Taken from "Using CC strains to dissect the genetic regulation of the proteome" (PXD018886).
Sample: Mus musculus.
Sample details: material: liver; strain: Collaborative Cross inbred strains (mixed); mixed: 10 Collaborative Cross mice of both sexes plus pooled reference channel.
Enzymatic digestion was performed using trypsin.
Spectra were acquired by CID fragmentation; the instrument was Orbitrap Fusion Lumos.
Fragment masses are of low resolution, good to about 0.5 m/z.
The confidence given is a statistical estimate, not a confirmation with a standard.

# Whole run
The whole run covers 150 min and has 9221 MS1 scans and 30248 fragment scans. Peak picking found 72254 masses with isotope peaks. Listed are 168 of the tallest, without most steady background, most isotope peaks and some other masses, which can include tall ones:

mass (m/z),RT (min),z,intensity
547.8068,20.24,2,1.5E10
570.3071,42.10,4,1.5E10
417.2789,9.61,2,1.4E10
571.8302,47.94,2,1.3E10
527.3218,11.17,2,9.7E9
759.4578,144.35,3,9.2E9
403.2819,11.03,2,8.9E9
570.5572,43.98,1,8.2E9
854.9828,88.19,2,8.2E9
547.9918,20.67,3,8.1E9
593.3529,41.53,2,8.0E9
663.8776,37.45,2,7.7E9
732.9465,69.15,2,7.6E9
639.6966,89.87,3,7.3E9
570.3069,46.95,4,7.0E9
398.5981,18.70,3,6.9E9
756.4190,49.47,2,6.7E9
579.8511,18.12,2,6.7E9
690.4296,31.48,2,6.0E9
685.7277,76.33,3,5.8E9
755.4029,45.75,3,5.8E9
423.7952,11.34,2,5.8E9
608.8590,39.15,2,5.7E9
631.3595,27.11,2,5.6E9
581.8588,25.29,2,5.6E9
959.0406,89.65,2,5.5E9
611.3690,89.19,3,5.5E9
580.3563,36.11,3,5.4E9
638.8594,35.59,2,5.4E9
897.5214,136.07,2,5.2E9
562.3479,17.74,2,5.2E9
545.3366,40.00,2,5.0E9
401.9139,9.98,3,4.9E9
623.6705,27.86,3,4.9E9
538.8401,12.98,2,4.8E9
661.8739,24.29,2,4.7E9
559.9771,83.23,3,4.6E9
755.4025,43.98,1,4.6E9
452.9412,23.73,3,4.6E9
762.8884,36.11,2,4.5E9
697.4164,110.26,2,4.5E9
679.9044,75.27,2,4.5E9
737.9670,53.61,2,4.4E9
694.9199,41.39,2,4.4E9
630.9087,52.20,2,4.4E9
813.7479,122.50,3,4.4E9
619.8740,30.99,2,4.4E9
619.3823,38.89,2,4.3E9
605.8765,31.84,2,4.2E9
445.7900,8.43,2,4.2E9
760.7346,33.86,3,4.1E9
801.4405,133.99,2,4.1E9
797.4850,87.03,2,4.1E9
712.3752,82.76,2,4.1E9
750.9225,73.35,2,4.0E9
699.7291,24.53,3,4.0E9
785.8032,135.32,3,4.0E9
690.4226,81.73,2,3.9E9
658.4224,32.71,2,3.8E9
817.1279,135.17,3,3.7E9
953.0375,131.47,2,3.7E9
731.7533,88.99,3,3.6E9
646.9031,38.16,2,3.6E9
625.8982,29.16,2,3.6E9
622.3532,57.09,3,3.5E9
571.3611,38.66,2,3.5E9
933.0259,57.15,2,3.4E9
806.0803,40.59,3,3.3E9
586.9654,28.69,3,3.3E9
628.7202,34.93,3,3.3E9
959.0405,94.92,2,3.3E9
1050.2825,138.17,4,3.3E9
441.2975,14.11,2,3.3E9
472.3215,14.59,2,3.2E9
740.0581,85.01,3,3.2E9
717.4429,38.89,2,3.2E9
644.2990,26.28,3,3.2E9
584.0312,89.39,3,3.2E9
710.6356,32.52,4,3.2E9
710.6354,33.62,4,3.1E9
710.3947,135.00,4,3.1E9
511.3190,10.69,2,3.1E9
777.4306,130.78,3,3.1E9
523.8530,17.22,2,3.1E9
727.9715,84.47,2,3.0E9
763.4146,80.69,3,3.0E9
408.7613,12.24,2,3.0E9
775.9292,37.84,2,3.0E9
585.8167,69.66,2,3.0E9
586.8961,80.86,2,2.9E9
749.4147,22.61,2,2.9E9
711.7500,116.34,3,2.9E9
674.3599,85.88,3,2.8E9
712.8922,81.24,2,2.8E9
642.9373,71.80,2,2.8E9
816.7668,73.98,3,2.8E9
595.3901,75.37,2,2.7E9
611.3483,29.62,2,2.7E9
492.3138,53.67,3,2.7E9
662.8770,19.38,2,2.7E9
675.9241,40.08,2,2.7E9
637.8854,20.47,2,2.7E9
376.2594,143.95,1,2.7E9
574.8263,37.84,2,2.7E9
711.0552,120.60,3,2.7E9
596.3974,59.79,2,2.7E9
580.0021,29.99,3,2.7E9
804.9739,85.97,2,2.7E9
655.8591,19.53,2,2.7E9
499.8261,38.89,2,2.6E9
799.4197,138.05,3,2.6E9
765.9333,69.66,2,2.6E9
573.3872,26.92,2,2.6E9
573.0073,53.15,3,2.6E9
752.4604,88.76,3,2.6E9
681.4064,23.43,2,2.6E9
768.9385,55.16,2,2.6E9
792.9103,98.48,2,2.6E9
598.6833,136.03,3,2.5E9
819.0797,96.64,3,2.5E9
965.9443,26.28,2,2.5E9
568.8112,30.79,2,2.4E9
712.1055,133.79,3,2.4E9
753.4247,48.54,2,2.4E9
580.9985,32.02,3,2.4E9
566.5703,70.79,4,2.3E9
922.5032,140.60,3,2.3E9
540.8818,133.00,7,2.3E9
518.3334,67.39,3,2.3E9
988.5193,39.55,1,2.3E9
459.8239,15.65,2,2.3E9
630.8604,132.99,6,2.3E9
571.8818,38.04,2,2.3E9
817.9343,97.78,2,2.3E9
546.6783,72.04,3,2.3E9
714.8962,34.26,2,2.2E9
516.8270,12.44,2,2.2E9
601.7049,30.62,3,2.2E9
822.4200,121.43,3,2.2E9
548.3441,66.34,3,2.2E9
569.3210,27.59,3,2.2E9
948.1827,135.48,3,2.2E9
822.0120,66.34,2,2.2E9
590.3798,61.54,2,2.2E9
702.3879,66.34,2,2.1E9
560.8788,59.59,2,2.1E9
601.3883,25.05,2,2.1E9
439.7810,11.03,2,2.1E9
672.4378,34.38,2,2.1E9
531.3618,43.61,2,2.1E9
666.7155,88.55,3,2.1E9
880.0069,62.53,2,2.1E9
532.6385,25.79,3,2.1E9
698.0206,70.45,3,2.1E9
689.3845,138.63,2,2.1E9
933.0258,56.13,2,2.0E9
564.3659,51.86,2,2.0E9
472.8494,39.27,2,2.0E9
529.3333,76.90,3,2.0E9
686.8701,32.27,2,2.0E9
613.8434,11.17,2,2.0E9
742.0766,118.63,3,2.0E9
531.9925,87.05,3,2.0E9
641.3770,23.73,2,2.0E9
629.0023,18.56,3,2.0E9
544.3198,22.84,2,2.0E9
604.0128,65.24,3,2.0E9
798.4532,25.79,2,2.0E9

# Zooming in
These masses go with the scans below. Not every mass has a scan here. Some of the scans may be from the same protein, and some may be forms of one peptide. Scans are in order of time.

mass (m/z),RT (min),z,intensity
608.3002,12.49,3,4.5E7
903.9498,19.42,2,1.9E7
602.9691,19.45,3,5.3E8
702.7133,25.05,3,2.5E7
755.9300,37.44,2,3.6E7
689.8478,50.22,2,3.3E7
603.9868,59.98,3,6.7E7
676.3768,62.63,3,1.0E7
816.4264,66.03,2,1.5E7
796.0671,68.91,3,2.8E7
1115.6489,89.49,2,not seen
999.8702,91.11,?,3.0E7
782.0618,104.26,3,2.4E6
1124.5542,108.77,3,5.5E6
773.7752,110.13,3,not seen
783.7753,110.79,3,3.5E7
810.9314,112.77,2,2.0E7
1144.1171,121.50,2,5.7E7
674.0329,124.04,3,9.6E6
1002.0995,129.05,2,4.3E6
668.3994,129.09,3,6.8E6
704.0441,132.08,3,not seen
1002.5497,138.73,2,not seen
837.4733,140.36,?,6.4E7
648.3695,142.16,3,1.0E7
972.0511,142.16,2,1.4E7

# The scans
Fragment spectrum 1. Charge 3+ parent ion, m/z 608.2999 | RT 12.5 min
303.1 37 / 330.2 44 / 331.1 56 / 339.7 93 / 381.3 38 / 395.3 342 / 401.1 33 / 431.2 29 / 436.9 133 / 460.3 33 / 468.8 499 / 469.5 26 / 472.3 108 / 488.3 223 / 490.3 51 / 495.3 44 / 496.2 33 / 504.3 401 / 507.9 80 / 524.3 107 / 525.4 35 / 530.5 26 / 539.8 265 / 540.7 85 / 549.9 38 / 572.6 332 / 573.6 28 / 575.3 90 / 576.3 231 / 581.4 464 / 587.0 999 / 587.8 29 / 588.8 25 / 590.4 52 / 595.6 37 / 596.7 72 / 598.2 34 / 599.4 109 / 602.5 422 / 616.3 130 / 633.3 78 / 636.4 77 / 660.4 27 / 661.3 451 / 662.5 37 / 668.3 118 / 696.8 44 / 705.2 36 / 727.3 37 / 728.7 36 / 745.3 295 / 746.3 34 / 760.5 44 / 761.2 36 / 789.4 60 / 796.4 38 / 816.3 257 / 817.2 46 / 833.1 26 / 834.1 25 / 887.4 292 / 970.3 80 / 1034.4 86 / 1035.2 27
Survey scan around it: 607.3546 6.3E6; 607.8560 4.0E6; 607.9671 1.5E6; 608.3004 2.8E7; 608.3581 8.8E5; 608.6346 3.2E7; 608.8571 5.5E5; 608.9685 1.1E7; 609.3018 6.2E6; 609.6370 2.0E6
Candidate sequences:
  (tmt)-FFHQM(ox)AAEQGQAGR (confidence 0.99)
Source protein: Proline dehydrogenase 1, mitochondrial (Prodh, Q9WU79)
Annotated peaks:
* 303.1 = y3
* 431.2 = y4
* 488.3 = y5
* 616.3 = y6
* 745.3 = y7
* 816.3 = y8
* 887.4 = y9
* 1034.4 = y10
* 581.4 = y11++
* 524.3 = b2
* 661.3 = b3
* 331.1 = b3++
* 789.4 = b4
* 395.3 = b4++
* 468.8 = b5++
* 504.3 = b6++
* 539.8 = b7++
* 668.3 = b9++
* 696.8 = b10++
* 796.4 = b12++
* 598.2 = y6-H2O
* 727.3 = y7-H2O
* 633.3 = a3
* 602.5 = precursor-H2O+++
* 525.4 = b2 iso1
* 662.5 = b3 iso1
* 746.3 = y7 iso1
* 817.2 = y8 iso1
* 1035.2 = y10 iso1

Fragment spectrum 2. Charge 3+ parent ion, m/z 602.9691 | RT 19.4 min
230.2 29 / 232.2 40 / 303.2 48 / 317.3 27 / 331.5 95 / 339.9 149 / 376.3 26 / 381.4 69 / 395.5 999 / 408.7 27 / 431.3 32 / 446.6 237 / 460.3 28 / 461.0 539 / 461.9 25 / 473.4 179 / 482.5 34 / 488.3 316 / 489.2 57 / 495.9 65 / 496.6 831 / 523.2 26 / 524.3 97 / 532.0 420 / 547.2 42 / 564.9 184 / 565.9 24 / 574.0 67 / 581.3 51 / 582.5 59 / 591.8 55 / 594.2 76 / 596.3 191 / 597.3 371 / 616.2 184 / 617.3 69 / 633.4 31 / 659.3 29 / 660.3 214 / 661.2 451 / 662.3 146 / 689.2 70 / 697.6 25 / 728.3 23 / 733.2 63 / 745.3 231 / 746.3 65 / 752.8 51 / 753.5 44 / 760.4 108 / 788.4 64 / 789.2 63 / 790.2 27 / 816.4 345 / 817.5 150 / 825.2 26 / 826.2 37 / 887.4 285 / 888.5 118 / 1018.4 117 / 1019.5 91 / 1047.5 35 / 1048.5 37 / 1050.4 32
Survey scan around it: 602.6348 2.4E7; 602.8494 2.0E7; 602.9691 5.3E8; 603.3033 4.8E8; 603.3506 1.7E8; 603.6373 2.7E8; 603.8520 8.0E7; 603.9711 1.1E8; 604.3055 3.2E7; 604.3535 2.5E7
Relative to scan 1, this peptide measures about 15.99 Da lighter. Shared peaks include scan 1's b4++, y3, y4, y5, y6, y7, y8 and y9. Shifted by that mass, divided by the ion's charge: that scan's b5++ to 461.0, b6++ to 496.6, b7++ to 532.0, b9++ to 660.3, b12++ to 788.4.
Candidate sequences:
  (tmt)-FFHQMAAEQGQAGR (confidence 0.99)
Source protein: Proline dehydrogenase 1, mitochondrial (Prodh, Q9WU79)
Annotated peaks:
* 232.2 = y2
* 303.2 = y3
* 431.3 = y4
* 488.3 = y5
* 616.2 = y6
* 745.3 = y7
* 816.4 = y8
* 408.7 = y8++
* 887.4 = y9
* 1018.4 = y10
* 524.3 = b2
* 661.2 = b3
* 331.5 = b3++
* 395.5 = b4++
* 461.0 = b5++
* 496.6 = b6++
* 532.0 = b7++
* 596.3 = b8++
* 660.3 = b9++
* 752.8 = b11++
* 788.4 = b12++
* 728.3 = y7-NH3
* 564.9 = y11-H2O++
* 597.3 = precursor-H2O+++
* 489.2 = y5 iso1
* 617.3 = y6 iso1
* 662.3 = b3 iso1
* 746.3 = y7 iso1
* 817.5 = y8 iso1
* 888.5 = y9 iso1
* 1019.5 = y10 iso1

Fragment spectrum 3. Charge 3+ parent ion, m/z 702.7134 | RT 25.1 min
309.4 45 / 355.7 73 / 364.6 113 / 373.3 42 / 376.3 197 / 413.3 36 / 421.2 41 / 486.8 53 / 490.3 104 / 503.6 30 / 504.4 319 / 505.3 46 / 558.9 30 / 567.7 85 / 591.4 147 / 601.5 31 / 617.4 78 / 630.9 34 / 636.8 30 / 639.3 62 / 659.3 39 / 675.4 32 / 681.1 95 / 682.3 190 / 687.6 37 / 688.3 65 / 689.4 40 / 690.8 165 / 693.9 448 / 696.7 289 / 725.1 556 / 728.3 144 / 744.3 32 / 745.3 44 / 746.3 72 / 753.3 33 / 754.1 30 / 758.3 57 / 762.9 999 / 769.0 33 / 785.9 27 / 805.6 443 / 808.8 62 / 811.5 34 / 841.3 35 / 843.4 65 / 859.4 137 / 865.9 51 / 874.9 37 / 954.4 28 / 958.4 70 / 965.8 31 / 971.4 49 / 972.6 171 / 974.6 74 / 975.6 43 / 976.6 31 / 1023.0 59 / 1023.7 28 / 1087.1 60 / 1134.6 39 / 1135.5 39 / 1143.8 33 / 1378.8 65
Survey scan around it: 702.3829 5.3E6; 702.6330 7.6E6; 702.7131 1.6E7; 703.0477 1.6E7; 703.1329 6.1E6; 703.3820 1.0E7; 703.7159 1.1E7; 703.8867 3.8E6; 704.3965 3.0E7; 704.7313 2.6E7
Candidate sequences:
  (tmt)-SENVSIIYQDHTNK(tmt) (confidence 0.99)
Source protein: L-gulonolactone oxidase (Gulo, P58710)
Annotated peaks:
* 376.3 = y1
* 490.3 = y2
* 591.4 = y3
* 728.3 = y4
* 843.4 = y5
* 971.4 = y6
* 1134.6 = y7
* 567.7 = y7++
* 659.3 = b4
* 746.3 = b5
* 859.4 = b6
* 972.6 = b7
* 1378.8 = b10
* 758.3 = b11++
* 808.8 = b12++
* 865.9 = b13++
* 364.6 = y4++ or b5-H2O++
* 681.1 = y9++ or b10-H2O++
* 696.7 = precursor-H2O+++

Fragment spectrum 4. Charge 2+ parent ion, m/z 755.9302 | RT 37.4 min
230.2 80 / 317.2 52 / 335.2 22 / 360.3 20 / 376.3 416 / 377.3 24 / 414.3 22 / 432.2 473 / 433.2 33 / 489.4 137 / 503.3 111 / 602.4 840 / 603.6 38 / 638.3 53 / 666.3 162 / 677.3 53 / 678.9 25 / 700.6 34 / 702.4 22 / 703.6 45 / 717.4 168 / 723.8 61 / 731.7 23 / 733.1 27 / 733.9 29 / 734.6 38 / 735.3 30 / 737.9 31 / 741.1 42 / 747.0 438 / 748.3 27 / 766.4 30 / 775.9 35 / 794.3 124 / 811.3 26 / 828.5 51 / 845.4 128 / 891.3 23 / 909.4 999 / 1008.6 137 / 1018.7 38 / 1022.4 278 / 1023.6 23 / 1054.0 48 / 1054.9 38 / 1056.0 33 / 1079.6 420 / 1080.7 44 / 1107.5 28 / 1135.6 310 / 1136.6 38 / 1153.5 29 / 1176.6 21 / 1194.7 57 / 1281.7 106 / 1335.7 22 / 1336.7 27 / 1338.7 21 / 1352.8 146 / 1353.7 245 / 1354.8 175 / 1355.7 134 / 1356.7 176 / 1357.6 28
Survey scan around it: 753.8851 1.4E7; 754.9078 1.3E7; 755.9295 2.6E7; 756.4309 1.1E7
Candidate sequences:
  (tmt)-SDAYQDLIK(tmt) (confidence 0.99)
Source protein: Tumor necrosis factor receptor superfamily member 6 (Fas, P25446)
Annotated peaks:
* 376.3 = y1
* 489.4 = y2
* 602.4 = y3
* 717.4 = y4
* 845.4 = y5
* 1008.6 = y6
* 1079.6 = y7
* 1194.7 = y8
* 317.2 = b1
* 432.2 = b2
* 503.3 = b3
* 666.3 = b4
* 794.3 = b5
* 909.4 = b6
* 1022.4 = b7
* 1135.6 = b8
* 828.5 = y5-NH3
* 1176.6 = y8-H2O
* 891.3 = b6-H2O
* 638.3 = a4
* 766.4 = a5
* 747.0 = precursor-H2O++
* 377.3 = y1 iso1
* 433.2 = b2 iso1
* 603.6 = y3 iso1
* 1023.6 = b7 iso1
* 1080.7 = y7 iso1
* 1136.6 = b8 iso1

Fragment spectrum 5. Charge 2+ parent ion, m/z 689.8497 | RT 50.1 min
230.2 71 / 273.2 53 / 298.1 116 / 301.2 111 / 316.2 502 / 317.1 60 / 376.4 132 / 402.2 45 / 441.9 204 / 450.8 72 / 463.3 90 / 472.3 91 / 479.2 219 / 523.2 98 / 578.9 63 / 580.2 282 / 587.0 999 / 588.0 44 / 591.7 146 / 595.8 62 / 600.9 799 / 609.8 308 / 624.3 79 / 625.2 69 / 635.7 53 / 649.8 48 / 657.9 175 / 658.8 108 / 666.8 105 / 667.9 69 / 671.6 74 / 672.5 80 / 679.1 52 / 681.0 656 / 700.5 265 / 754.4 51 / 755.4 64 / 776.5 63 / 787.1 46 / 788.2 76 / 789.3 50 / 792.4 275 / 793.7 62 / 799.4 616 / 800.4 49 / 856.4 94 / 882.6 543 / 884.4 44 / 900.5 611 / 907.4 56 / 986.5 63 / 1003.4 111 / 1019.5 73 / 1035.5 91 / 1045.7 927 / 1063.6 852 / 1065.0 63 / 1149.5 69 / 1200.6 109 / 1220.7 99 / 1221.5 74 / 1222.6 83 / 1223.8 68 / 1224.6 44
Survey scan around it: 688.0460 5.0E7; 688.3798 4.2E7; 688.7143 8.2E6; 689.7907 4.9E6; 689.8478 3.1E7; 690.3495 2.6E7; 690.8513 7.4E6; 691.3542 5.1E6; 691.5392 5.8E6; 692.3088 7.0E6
Candidate sequences:
  (tmt)-LEDIVTYHC(cam) (confidence 0.99)
Source protein: Complement factor B (Cfb, P04186)
Annotated peaks:
* 316.2 = y2
* 479.2 = y3
* 580.2 = y4
* 792.4 = y6
* 907.4 = y7
* 472.3 = b2
* 700.5 = b4
* 799.4 = b5
* 900.5 = b6
* 1063.6 = b7
* 1200.6 = b8
* 600.9 = b8++
* 298.1 = y2-H2O
* 882.6 = b6-H2O
* 1045.7 = b7-H2O
* 681.0 = precursor-H2O++
* 800.4 = b5 iso1

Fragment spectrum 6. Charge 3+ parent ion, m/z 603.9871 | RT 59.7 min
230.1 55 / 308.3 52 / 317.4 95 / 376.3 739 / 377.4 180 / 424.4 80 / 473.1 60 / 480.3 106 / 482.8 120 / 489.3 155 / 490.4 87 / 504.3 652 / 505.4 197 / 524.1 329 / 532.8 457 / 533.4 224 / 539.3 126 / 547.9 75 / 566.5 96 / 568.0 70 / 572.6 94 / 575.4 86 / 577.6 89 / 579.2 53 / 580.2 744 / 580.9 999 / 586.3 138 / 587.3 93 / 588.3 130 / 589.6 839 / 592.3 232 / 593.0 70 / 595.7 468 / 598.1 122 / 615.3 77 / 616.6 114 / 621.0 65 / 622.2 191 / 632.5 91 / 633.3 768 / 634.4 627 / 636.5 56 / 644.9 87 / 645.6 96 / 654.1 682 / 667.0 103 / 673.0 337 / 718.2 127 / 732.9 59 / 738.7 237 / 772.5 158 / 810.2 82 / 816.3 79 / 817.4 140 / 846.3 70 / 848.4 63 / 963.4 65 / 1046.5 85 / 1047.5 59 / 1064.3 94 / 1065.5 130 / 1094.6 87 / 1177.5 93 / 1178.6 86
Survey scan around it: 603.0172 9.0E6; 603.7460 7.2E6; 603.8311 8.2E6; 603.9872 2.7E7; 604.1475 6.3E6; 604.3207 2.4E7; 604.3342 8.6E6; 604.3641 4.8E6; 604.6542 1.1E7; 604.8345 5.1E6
Candidate sequences:
  (tmt)-MNFPEDTLEQK(tmt) (confidence 0.99)
Source protein: Medium-chain acyl-CoA ligase ACSF2, mitochondrial (Acsf2, Q8VCW8)
Annotated peaks:
* 376.3 = y1
* 504.3 = y2
* 633.3 = y3
* 317.4 = y3++
* 424.4 = y5++
* 622.2 = b3
* 848.4 = b5
* 963.4 = b6
* 1064.3 = b7
* 532.8 = b7++
* 1177.5 = b8
* 589.6 = b8++
* 654.1 = b9++
* 718.2 = b10++
* 615.3 = y3-H2O
* 1046.5 = b7-H2O
* 580.2 = b8-H2O++
* 644.9 = b9-H2O++
* 598.1 = precursor-H2O+++
* 377.4 = y1 iso1
* 505.4 = y2 iso1
* 1047.5 = b7-H2O iso1
* 1178.6 = b8 iso1

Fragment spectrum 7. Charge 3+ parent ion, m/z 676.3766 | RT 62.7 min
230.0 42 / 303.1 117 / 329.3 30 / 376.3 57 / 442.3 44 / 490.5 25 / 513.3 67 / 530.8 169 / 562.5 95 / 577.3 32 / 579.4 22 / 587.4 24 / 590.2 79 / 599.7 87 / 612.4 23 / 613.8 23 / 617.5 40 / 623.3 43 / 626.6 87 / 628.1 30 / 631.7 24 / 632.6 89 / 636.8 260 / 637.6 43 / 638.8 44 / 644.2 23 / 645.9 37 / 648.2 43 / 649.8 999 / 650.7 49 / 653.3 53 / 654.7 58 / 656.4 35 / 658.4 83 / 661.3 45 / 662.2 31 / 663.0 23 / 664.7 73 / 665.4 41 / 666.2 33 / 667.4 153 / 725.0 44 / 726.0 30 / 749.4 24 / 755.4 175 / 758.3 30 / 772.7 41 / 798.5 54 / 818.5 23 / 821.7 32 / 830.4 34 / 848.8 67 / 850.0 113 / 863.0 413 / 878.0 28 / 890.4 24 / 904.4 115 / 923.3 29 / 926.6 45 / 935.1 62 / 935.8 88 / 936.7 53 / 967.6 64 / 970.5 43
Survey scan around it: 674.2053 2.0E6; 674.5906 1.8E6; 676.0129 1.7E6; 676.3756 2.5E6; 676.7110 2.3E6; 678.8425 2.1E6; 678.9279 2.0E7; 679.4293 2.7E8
Candidate sequences:
  (tmt)-VIALEPDRPEVFEQR (confidence 0.99)
Source protein: Tetratricopeptide repeat domain 13 (Ttc13, A0A1L1SSC7)
Annotated peaks:
* 303.1 = y2
* 904.4 = y7
* 530.8 = y8++
* 636.8 = y10++
* 850.0 = y14++
* 329.3 = b1
* 442.3 = b2
* 513.3 = b3
* 755.4 = b5
* 967.6 = b7
* 562.5 = b8++
* 725.0 = b11++
* 798.5 = b12++
* 863.0 = b13++
* 661.3 = y5-NH3

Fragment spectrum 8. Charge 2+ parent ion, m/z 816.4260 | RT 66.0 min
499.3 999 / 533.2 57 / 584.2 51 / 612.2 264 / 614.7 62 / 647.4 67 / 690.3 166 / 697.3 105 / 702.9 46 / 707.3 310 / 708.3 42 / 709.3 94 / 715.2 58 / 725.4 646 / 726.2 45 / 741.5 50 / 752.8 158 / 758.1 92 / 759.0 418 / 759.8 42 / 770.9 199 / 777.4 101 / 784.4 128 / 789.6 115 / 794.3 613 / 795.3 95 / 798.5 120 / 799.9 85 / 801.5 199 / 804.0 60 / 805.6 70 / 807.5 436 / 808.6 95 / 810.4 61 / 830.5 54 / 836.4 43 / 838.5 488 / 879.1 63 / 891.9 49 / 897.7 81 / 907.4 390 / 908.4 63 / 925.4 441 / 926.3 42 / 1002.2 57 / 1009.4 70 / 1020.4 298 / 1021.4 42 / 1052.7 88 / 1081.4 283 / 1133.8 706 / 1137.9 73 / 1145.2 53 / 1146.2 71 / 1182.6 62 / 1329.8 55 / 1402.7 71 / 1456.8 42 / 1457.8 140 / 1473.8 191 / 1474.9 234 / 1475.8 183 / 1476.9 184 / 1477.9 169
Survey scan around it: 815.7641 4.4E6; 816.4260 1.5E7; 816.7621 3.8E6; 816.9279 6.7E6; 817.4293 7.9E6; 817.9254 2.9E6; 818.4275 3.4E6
Candidate sequences:
  (tmt)-GDD(-h2o)ILLSPC(cam)FQR (confidence 0.45)
  (tmt)-GD(-h2o)DILLSPC(cam)FQR (confidence 0.45)
Source protein: L-gulonolactone oxidase (Gulo, P58710)
Annotated peaks (best match):
* 707.3 = y5
* 794.3 = y6
* 907.4 = y7
* 1020.4 = y8
* 1133.8 = y9
* 499.3 = b3
* 612.2 = b4
* 725.4 = b5
* 838.5 = b6
* 925.4 = b7
* 1182.6 = b9
* 1457.8 = b11
* 690.3 = y5-NH3
* 777.4 = y6-NH3
* 584.2 = a4
* 697.3 = a5
* 810.4 = a6
* 807.5 = precursor-H2O++
* 726.2 = b5 iso1
* 795.3 = y6 iso1
* 908.4 = y7 iso1
* 926.3 = b7 iso1
* 1021.4 = y8 iso1

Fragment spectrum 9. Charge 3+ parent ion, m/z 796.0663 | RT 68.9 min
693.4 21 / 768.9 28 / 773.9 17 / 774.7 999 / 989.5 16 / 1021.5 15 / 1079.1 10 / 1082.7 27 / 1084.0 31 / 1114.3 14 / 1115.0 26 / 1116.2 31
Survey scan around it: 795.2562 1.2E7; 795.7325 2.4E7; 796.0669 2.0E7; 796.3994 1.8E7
Candidate sequences:
  (tmt)-DSC(cam)YM(ox)NIIMYRPYGK(tmt) with an M+1 precursor (confidence 0.35)
  (tmt)-DSC(cam)YMNIIM(ox)YRPYGK(tmt) with an M+1 precursor (confidence 0.25)
  something unlisted (confidence 0.40)
Source protein: L-gulonolactone oxidase (Gulo, P58710), if the peptide is right
Annotated peaks (best match):
* 693.4 = y4
* 768.9 = b10++

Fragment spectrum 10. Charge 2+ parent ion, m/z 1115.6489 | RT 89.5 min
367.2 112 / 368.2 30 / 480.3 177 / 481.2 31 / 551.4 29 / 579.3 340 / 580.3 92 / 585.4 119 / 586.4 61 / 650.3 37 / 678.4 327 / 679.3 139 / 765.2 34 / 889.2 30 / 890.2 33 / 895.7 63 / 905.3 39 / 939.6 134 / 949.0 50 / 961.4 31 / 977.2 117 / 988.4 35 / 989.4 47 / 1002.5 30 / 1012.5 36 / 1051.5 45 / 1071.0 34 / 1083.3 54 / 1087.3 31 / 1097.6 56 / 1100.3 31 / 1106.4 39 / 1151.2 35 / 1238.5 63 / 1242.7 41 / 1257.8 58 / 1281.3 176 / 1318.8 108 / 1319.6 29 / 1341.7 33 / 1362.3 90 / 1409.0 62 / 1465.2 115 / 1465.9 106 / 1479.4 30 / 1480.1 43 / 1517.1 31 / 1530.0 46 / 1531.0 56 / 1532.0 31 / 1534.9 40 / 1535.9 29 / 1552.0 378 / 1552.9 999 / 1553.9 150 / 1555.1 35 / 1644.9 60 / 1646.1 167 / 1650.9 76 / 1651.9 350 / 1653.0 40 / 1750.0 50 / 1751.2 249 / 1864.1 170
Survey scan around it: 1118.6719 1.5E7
Candidate sequences:
  (tmt)-HLVVPNVQ(deam)TGQLEPLLSR (confidence 0.60)
  (tmt)-HLVVPNVQTGQ(deam)LEPLLSR (confidence 0.25)
  something unlisted (confidence 0.15)
Source protein: Proline dehydrogenase 1, mitochondrial (Prodh, Q9WU79)
Annotated peaks (best match):
* 585.4 = y5
* 1012.5 = y9
* 1242.7 = y11
* 1341.7 = y12
* 1552.9 = y14
* 1651.9 = y15
* 1751.2 = y16
* 1864.1 = y17
* 367.2 = b1
* 480.3 = b2
* 579.3 = b3
* 678.4 = b4
* 1517.1 = b12
* 1646.1 = b13
* 1534.9 = y14-H2O
* 1257.8 = b10-H2O
* 551.4 = a3
* 650.3 = a4
* 368.2 = b1 iso1
* 481.2 = b2 iso1
* 580.3 = b3 iso1
* 586.4 = y5 iso1
* 679.3 = b4 iso1
* 1553.9 = y14 iso1
* 1653.0 = y15 iso1

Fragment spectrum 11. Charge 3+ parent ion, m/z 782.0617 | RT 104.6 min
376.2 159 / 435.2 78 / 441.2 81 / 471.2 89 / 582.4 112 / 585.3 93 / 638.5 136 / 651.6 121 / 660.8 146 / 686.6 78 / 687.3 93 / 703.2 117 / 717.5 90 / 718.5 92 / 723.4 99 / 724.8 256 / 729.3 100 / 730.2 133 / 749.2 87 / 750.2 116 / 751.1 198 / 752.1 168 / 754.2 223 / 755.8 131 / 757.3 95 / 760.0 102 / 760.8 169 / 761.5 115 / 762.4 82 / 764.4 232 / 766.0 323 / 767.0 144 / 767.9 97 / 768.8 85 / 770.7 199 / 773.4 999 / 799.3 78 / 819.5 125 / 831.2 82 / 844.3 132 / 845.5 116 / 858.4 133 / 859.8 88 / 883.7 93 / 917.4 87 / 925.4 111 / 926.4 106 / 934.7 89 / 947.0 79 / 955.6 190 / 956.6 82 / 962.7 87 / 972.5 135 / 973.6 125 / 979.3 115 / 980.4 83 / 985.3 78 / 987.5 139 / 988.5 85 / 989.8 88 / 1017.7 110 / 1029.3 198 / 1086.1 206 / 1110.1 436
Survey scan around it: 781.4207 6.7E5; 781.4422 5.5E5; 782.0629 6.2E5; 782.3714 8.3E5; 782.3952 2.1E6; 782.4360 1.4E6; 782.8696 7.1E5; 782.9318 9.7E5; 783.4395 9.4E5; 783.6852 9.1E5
Candidate sequences:
  (tmt)-LLETTAEEQQQDFM(ox)FLR (confidence 0.90)
Source protein: tRNA methyltransferase 10 homolog C (Trmt10c, Q3UFY8)
Annotated peaks:
* 435.2 = y3
* 582.4 = y4
* 729.3 = y5
* 844.3 = y6
* 972.5 = y7
* 585.3 = b3
* 858.4 = b6
* 987.5 = b7
* 751.1 = b11++
* 955.6 = b14++
* 799.3 = b12-H2O++
* 988.5 = b7 iso1

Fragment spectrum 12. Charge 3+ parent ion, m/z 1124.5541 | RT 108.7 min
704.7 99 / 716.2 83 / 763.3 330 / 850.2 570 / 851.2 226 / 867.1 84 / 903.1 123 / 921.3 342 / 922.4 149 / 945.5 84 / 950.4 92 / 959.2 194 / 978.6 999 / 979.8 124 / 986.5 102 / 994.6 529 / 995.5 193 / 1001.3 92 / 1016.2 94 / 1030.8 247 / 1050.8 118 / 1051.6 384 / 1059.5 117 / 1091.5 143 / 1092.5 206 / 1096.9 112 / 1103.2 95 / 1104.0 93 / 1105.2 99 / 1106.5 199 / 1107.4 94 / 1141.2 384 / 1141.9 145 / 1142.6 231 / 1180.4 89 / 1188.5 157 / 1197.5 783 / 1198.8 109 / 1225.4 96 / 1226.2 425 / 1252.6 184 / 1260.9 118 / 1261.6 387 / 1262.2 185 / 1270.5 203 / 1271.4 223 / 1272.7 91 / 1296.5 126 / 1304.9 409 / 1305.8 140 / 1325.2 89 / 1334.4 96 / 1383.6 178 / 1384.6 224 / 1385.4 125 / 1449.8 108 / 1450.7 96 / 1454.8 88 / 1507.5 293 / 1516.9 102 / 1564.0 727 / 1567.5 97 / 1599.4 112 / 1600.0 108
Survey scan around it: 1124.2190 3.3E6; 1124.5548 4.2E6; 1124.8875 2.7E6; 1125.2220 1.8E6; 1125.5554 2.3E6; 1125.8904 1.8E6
Candidate sequences:
  (tmt)-GAHILGPGAGEMVNEAALALEYGASC(cam)EDIAR (confidence 0.99)
Source protein: Dihydrolipoyl dehydrogenase, mitochondrial (Dld, O08749)
Annotated peaks:
* 763.3 = y6
* 850.2 = y7
* 921.3 = y8
* 978.6 = y9
* 1141.2 = y10
* 1270.5 = y11
* 1383.6 = y12
* 1454.8 = y13
* 1567.5 = y14
* 1092.5 = y20++
* 903.1 = b17++
* 1051.6 = b20++
* 1197.5 = b22++
* 1226.2 = b23++
* 1261.6 = b24++
* 1304.9 = b25++
* 1449.8 = b27++
* 1564.0 = b29++
* 1599.4 = b30++
* 1252.6 = b24-H2O++ or y11-H2O
* 1507.5 = b28++ or y29++
* 851.2 = y7 iso1
* 922.4 = y8 iso1
* 979.8 = y9 iso1

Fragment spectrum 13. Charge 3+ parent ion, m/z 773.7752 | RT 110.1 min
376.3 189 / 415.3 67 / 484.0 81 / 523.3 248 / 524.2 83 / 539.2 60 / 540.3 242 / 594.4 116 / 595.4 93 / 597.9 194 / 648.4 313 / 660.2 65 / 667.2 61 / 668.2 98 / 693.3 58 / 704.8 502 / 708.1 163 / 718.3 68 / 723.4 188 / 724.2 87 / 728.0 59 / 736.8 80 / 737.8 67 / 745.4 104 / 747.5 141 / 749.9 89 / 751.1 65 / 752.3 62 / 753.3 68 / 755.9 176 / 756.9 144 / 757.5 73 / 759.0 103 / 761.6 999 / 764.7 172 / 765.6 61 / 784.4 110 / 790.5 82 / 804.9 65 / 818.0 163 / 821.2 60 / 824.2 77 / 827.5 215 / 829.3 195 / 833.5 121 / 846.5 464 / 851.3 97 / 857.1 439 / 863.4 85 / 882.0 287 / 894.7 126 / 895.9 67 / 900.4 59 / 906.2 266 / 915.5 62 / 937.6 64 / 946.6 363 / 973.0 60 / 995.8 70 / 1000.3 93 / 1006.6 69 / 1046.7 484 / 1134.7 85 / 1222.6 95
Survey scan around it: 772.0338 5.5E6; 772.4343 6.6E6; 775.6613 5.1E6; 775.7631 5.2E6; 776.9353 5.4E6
Candidate sequences:
  QVTVEAGILLTDLHPQLDK(tmt) (confidence 0.99)
Source protein: L-gulonolactone oxidase (Gulo, P58710)
Annotated peaks:
* 376.3 = y1
* 829.3 = y5
* 415.3 = y5++
* 484.0 = y6++
* 597.9 = y8++
* 648.4 = y9++
* 704.8 = y10++
* 761.6 = y11++
* 818.0 = y12++
* 846.5 = y13++
* 882.0 = y14++
* 946.6 = y15++
* 1046.7 = y17++
* 937.6 = y15-H2O++
* 539.2 = b5-H2O
* 1006.6 = b10-H2O
* 906.2 = b17-H2O++
* 540.3 = b5-NH3 or y7++
* 668.2 = b7-NH3 or b13-H2O++

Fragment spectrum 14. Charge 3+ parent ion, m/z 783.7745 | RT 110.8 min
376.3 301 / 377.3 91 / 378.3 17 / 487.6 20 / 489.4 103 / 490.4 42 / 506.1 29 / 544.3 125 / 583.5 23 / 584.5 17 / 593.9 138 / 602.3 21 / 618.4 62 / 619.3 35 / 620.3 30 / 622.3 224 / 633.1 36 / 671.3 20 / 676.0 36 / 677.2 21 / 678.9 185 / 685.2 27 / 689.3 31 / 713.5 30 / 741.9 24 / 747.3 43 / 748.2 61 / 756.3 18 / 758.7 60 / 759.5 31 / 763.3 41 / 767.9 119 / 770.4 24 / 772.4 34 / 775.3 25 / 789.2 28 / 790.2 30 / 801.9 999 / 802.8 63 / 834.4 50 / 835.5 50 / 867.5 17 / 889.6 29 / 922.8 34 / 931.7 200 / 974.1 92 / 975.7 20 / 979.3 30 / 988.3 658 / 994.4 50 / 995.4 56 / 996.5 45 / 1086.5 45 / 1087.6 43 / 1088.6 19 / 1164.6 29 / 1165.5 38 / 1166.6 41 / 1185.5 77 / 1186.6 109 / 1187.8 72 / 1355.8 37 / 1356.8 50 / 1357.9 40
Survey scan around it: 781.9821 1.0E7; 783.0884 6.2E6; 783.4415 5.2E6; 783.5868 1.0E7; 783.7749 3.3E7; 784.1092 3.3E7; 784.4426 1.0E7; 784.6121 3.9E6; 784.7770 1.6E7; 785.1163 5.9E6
Candidate sequences:
  (tmt)-LTASSVGQIVGLC(cam)SEEIK(tmt) (confidence 0.90)
Source protein: Coiled-coil domain-containing protein 93 (Ccdc93, Q7TQK5)
Annotated peaks:
* 376.3 = y1
* 489.4 = y2
* 618.4 = y3
* 747.3 = y4
* 834.4 = y5
* 994.4 = y6
* 1164.6 = y8
* 602.3 = b4
* 689.3 = b5
* 1086.5 = b9
* 544.3 = b9++
* 1185.5 = b10
* 622.3 = b11++
* 1355.8 = b12
* 678.9 = b12++
* 801.9 = b14++
* 770.4 = b6-H2O
* 377.3 = y1 iso1
* 490.4 = y2 iso1

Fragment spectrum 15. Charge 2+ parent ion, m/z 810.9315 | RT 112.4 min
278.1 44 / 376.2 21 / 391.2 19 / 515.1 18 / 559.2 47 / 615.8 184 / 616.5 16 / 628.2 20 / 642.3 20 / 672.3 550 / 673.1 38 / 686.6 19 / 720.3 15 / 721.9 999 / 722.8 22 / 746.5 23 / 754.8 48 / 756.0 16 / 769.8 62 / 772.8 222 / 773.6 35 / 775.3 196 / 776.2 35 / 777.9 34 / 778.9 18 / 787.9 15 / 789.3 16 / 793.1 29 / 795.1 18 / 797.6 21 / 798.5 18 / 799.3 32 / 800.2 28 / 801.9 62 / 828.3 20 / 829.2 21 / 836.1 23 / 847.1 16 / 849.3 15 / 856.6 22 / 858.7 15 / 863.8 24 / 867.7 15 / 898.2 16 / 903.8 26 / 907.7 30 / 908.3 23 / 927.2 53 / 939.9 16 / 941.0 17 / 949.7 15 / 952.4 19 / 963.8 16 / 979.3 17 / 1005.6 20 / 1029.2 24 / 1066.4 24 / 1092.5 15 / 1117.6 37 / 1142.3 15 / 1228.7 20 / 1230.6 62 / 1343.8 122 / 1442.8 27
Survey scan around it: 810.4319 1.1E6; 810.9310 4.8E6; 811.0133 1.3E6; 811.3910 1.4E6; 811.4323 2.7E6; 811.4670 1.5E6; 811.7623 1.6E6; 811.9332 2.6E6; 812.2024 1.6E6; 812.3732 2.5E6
Candidate sequences:
  (tmt)-AEVITC(cam)DVLLVC(cam) (confidence 0.90)
Source protein: Dihydrolipoyl dehydrogenase, mitochondrial (Dld, O08749)
Annotated peaks:
* 278.1 = y2
* 642.3 = b4
* 1117.6 = b8
* 1230.6 = b9
* 1343.8 = b10
* 1442.8 = b11
* 801.9 = precursor-H2O++

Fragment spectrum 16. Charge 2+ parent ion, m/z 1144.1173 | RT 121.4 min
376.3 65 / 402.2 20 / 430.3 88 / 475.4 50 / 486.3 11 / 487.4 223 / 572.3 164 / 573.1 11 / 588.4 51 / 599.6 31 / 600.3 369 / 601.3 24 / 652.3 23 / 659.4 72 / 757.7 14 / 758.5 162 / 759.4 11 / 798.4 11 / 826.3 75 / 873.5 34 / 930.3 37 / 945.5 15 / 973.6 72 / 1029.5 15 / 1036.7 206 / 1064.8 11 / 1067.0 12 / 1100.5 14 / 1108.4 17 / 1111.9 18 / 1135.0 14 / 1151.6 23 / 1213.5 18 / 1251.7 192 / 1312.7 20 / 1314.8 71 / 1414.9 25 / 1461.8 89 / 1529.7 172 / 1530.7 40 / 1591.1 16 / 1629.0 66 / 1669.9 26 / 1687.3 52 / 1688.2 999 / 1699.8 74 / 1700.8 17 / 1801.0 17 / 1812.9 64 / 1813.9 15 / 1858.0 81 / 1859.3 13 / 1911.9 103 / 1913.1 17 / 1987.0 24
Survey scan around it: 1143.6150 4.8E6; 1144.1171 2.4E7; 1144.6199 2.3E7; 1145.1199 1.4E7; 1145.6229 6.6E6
Candidate sequences:
  (tmt)-AEGIPEFYDYDVALVK(tmt) (confidence 0.99)
Source protein: Complement factor B (Cfb, P04186)
Annotated peaks:
* 376.3 = y1
* 475.4 = y2
* 588.4 = y3
* 659.4 = y4
* 758.5 = y5
* 873.5 = y6
* 1036.7 = y7
* 1151.6 = y8
* 1314.8 = y9
* 1461.8 = y10
* 1688.2 = y12
* 1858.0 = y14
* 1987.0 = y15
* 430.3 = b2
* 487.4 = b3
* 600.3 = b4
* 826.3 = b6
* 973.6 = b7
* 1251.7 = b9
* 1414.9 = b10
* 1529.7 = b11
* 1629.0 = b12
* 1699.8 = b13
* 1812.9 = b14
* 1911.9 = b15
* 1669.9 = y12-H2O
* 402.2 = a2
* 572.3 = a4
* 601.3 = b4 iso1
* 759.4 = y5 iso1
* 1530.7 = b11 iso1
* 1700.8 = b13 iso1
* 1813.9 = b14 iso1

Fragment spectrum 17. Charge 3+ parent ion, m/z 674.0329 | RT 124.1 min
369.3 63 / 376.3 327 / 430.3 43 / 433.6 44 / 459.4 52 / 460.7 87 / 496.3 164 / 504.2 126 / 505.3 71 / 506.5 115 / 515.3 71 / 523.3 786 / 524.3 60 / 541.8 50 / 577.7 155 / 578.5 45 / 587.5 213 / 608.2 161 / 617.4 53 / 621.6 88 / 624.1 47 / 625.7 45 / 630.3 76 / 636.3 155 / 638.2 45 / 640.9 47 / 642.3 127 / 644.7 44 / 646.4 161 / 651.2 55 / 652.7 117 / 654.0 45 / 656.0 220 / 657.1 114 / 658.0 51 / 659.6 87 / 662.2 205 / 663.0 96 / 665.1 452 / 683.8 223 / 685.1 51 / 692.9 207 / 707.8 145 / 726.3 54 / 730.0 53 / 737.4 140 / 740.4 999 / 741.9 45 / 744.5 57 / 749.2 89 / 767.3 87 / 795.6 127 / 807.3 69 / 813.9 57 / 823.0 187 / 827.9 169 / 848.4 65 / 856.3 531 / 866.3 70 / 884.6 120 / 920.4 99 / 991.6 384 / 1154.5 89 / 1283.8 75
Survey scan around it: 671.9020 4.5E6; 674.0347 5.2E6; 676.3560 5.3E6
Candidate sequences:
  (tmt)-LDYWLAYETIM(ox)K(tmt) (confidence 0.99)
Source protein: L-gulonolactone oxidase (Gulo, P58710)
Annotated peaks:
* 376.3 = y1
* 523.3 = y2
* 636.3 = y3
* 737.4 = y4
* 369.3 = y4++
* 866.3 = y5
* 515.3 = y6++
* 807.3 = b4
* 920.4 = b5
* 460.7 = b5++
* 991.6 = b6
* 496.3 = b6++
* 1154.5 = b7
* 577.7 = b7++
* 642.3 = b8++
* 692.9 = b9++
* 823.0 = b11++
* 848.4 = y5-H2O
* 506.5 = y6-H2O++
* 541.8 = y7-H2O++
* 683.8 = b9-H2O++
* 740.4 = b10-H2O++
* 813.9 = b11-H2O++
* 430.3 = a2
* 524.3 = y2 iso1

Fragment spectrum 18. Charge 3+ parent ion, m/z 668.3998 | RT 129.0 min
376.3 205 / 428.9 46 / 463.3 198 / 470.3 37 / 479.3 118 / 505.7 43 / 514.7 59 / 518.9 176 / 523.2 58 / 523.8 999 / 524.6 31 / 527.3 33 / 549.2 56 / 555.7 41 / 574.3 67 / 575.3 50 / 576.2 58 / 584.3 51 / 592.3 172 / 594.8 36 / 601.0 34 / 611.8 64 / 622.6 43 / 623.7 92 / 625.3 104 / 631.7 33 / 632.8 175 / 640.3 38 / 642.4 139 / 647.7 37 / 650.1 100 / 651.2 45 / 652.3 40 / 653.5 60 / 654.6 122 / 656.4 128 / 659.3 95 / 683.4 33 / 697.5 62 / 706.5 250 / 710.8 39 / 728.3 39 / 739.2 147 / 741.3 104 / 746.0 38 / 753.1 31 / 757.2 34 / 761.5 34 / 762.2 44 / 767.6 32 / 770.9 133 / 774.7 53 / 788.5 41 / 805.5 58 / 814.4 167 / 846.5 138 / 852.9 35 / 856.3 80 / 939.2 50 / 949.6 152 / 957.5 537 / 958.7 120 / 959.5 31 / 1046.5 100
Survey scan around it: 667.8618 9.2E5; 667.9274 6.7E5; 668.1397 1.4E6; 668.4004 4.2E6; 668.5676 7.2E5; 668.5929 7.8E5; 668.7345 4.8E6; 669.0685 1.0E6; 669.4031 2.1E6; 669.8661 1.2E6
Candidate sequences:
  (tmt)-SILVVDTPPIFESK(tmt) (confidence 0.99)
Source protein: GTPase IMAP family member 3 (Gimap3, Q99MI6) (or a close relative)
Annotated peaks:
* 376.3 = y1
* 463.3 = y2
* 592.3 = y3
* 739.2 = y4
* 949.6 = y6
* 1046.5 = y7
* 523.8 = y7++
* 642.4 = b4
* 957.5 = b7
* 479.3 = b7++
* 632.8 = b10++
* 706.5 = b11++
* 770.9 = b12++
* 814.4 = b13++
* 518.9 = b8-H2O++
* 958.7 = b7 iso1

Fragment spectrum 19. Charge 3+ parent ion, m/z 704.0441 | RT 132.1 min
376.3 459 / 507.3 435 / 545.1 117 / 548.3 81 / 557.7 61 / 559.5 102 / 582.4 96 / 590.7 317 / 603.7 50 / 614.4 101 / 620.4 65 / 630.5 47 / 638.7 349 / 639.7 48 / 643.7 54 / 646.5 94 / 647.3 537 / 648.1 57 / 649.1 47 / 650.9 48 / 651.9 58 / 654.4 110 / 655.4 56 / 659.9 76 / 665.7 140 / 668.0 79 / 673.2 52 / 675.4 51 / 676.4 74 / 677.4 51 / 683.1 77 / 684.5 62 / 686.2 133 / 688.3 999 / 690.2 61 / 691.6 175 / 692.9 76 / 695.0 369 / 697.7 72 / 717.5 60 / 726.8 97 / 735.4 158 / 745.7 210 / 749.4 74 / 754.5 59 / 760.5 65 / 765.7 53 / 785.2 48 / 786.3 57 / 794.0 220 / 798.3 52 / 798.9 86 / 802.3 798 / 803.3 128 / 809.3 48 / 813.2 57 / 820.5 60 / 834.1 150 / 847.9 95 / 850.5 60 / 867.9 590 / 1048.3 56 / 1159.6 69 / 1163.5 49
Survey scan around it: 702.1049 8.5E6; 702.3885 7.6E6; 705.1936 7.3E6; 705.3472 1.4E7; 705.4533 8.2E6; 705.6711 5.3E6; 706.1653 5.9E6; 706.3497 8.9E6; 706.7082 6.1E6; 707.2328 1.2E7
Candidate sequences:
  (tmt)-C(cam)DTLTEVDLVDLMK(tmt) (confidence 0.99)
Source protein: Carbonyl reductase [NADPH] 3 (Cbr3, Q8K354)
Annotated peaks:
* 376.3 = y1
* 507.3 = y2
* 620.4 = y3
* 735.4 = y4
* 820.5 = b5
* 1163.5 = b8
* 582.4 = b8++
* 638.7 = b9++
* 688.3 = b10++
* 745.7 = b11++
* 802.3 = b12++
* 867.9 = b13++

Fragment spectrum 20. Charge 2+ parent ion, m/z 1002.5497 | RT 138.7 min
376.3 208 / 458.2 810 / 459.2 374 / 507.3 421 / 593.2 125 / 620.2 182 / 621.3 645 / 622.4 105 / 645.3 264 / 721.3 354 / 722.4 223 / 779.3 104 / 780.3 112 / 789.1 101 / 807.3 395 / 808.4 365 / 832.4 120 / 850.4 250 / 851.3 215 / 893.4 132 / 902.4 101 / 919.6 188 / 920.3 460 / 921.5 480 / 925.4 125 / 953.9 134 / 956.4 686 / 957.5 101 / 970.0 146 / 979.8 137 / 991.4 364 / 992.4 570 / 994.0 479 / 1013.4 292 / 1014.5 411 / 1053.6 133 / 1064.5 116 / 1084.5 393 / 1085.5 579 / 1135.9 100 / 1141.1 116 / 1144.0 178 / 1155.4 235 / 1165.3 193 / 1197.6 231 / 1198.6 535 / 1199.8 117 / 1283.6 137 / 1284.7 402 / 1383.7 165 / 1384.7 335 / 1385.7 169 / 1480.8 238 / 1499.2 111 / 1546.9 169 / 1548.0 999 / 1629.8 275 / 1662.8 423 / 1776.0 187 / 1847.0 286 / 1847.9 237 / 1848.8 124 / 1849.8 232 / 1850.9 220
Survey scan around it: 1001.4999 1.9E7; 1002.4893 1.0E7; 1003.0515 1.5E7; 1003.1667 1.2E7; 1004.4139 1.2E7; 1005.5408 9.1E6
Relative to scan 17, this peptide measures about 15.99 Da lighter. Recurring here: scan 17's b4, b5, b6 and y1. Shifted by that mass: that scan's y3 to 620.2, y4 to 721.3, y5 to 850.4.
Candidate sequences:
  (tmt)-LDYWLAYETIMK(tmt) (confidence 0.99)
Source protein: L-gulonolactone oxidase (Gulo, P58710)
Annotated peaks:
* 376.3 = y1
* 620.2 = y3
* 721.3 = y4
* 850.4 = y5
* 1013.4 = y6
* 1084.5 = y7
* 1197.6 = y8
* 1383.7 = y9
* 1546.9 = y10
* 458.2 = b2
* 621.3 = b3
* 807.3 = b4
* 920.3 = b5
* 991.4 = b6
* 1283.6 = b8
* 1384.7 = b9
* 832.4 = y5-H2O
* 902.4 = b5-H2O
* 593.2 = a3
* 779.3 = a4
* 507.3 = y2 or y6++
* 622.4 = b3 iso1
* 1385.7 = b9 iso1

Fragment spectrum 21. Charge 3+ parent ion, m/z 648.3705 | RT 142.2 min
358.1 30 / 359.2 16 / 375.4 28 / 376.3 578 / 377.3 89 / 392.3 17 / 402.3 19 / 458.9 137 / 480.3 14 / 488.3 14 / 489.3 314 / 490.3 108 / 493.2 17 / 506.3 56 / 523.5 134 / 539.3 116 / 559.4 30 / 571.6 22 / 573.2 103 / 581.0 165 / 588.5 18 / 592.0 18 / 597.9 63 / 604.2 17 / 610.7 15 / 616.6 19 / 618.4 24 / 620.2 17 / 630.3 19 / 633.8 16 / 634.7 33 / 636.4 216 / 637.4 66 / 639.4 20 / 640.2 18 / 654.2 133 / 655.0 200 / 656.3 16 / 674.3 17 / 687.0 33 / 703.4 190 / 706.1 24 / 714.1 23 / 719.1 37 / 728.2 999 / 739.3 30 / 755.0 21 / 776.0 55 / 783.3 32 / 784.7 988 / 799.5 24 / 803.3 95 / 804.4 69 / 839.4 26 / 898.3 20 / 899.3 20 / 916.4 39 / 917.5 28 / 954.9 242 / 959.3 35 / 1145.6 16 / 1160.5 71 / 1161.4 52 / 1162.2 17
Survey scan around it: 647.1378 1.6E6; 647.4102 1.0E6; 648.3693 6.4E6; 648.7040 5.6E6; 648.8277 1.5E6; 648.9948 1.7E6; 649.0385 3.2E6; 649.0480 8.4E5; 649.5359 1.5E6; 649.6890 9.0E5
Candidate sequences:
  (tmt)-IYPAELEDFFLK(tmt) (confidence 0.99)
Source protein: Medium-chain acyl-CoA ligase ACSF2, mitochondrial (Acsf2, Q8VCW8)
Annotated peaks:
* 376.3 = y1
* 489.3 = y2
* 636.4 = y3
* 506.3 = b2
* 803.3 = b5
* 916.4 = b6
* 458.9 = b6++
* 523.5 = b7++
* 1160.5 = b8
* 581.0 = b8++
* 654.2 = b9++
* 728.2 = b10++
* 784.7 = b11++
* 618.4 = y3-H2O
* 377.3 = y1 iso1
* 490.3 = y2 iso1
* 637.4 = y3 iso1
* 917.5 = b6 iso1
* 1161.4 = b8 iso1

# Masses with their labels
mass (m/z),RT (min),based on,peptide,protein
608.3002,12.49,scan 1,(tmt)-FFHQM(ox)AAEQGQAGR,Prodh
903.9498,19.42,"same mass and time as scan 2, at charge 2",(tmt)-FFHQMAAEQGQAGR,Prodh
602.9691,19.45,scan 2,(tmt)-FFHQMAAEQGQAGR,Prodh
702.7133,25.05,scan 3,(tmt)-SENVSIIYQDHTNK(tmt),Gulo
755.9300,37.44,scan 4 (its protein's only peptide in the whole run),(tmt)-SDAYQDLIK(tmt),Fas (rests on one peptide)
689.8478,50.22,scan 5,(tmt)-LEDIVTYHC(cam),Cfb
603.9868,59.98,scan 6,(tmt)-MNFPEDTLEQK(tmt),Acsf2
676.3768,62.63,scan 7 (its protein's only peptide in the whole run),(tmt)-VIALEPDRPEVFEQR,Ttc13 (rests on one peptide)
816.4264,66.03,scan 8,(tmt)-GDD(-h2o)ILLSPC(cam)FQR (site uncertain),Gulo
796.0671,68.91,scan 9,(tmt)-DSC(cam)YM(ox)NIIMYRPYGK(tmt) with an M+1 precursor (only a guess),"Gulo, if the peptide is right"
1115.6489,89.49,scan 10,(tmt)-HLVVPNVQ(deam)TGQLEPLLSR (uncertain),Prodh
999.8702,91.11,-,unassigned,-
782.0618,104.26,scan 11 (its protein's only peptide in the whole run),(tmt)-LLETTAEEQQQDFM(ox)FLR,Trmt10c (rests on one peptide)
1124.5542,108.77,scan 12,(tmt)-GAHILGPGAGEMVNEAALALEYGASC(cam)EDIAR,Dld
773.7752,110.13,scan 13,QVTVEAGILLTDLHPQLDK(tmt),Gulo
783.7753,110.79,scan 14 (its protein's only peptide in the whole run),(tmt)-LTASSVGQIVGLC(cam)SEEIK(tmt),Ccdc93 (rests on one peptide)
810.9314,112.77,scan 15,(tmt)-AEVITC(cam)DVLLVC(cam),Dld
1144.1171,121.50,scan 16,(tmt)-AEGIPEFYDYDVALVK(tmt),Cfb
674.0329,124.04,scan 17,(tmt)-LDYWLAYETIM(ox)K(tmt),Gulo
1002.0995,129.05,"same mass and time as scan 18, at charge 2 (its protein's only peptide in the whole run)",(tmt)-SILVVDTPPIFESK(tmt),Gimap3 (or a close relative) (rests on one peptide)
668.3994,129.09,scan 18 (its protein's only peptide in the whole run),(tmt)-SILVVDTPPIFESK(tmt),Gimap3 (or a close relative) (rests on one peptide)
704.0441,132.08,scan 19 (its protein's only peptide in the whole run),(tmt)-C(cam)DTLTEVDLVDLMK(tmt),Cbr3 (rests on one peptide)
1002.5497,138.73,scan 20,(tmt)-LDYWLAYETIMK(tmt),Gulo
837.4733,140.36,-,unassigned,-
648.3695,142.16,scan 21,(tmt)-IYPAELEDFFLK(tmt),Acsf2
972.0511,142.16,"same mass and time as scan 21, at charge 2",(tmt)-IYPAELEDFFLK(tmt),Acsf2

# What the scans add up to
- Scans 1, 2 and 10: 2 peptides of Proline dehydrogenase 1, mitochondrial (Prodh, Q9WU79). These scans cover residues 256-269 and 329-346 of its 599 residues.
- Scans 3, 8, 13, 17 and 20: 4 peptides of L-gulonolactone oxidase (Gulo, P58710). These scans cover residues 84-102, 224-237, 346-357 and 377-388 of its 440 residues. Scan 9 may belong here too.
- Scans 5 and 16: 2 peptides of Complement factor B (Cfb, P04186). These scans cover residues 180-188 and 563-578 of its 761 residues.
- Scans 6 and 21: 2 peptides of Medium-chain acyl-CoA ligase ACSF2, mitochondrial (Acsf2, Q8VCW8). These scans cover residues 419-429 and 520-531 of its 615 residues.
- Scans 12 and 15: 2 peptides of Dihydrolipoyl dehydrogenase, mitochondrial (Dld, O08749). These scans cover residues 301-312 and 452-482 of its 509 residues.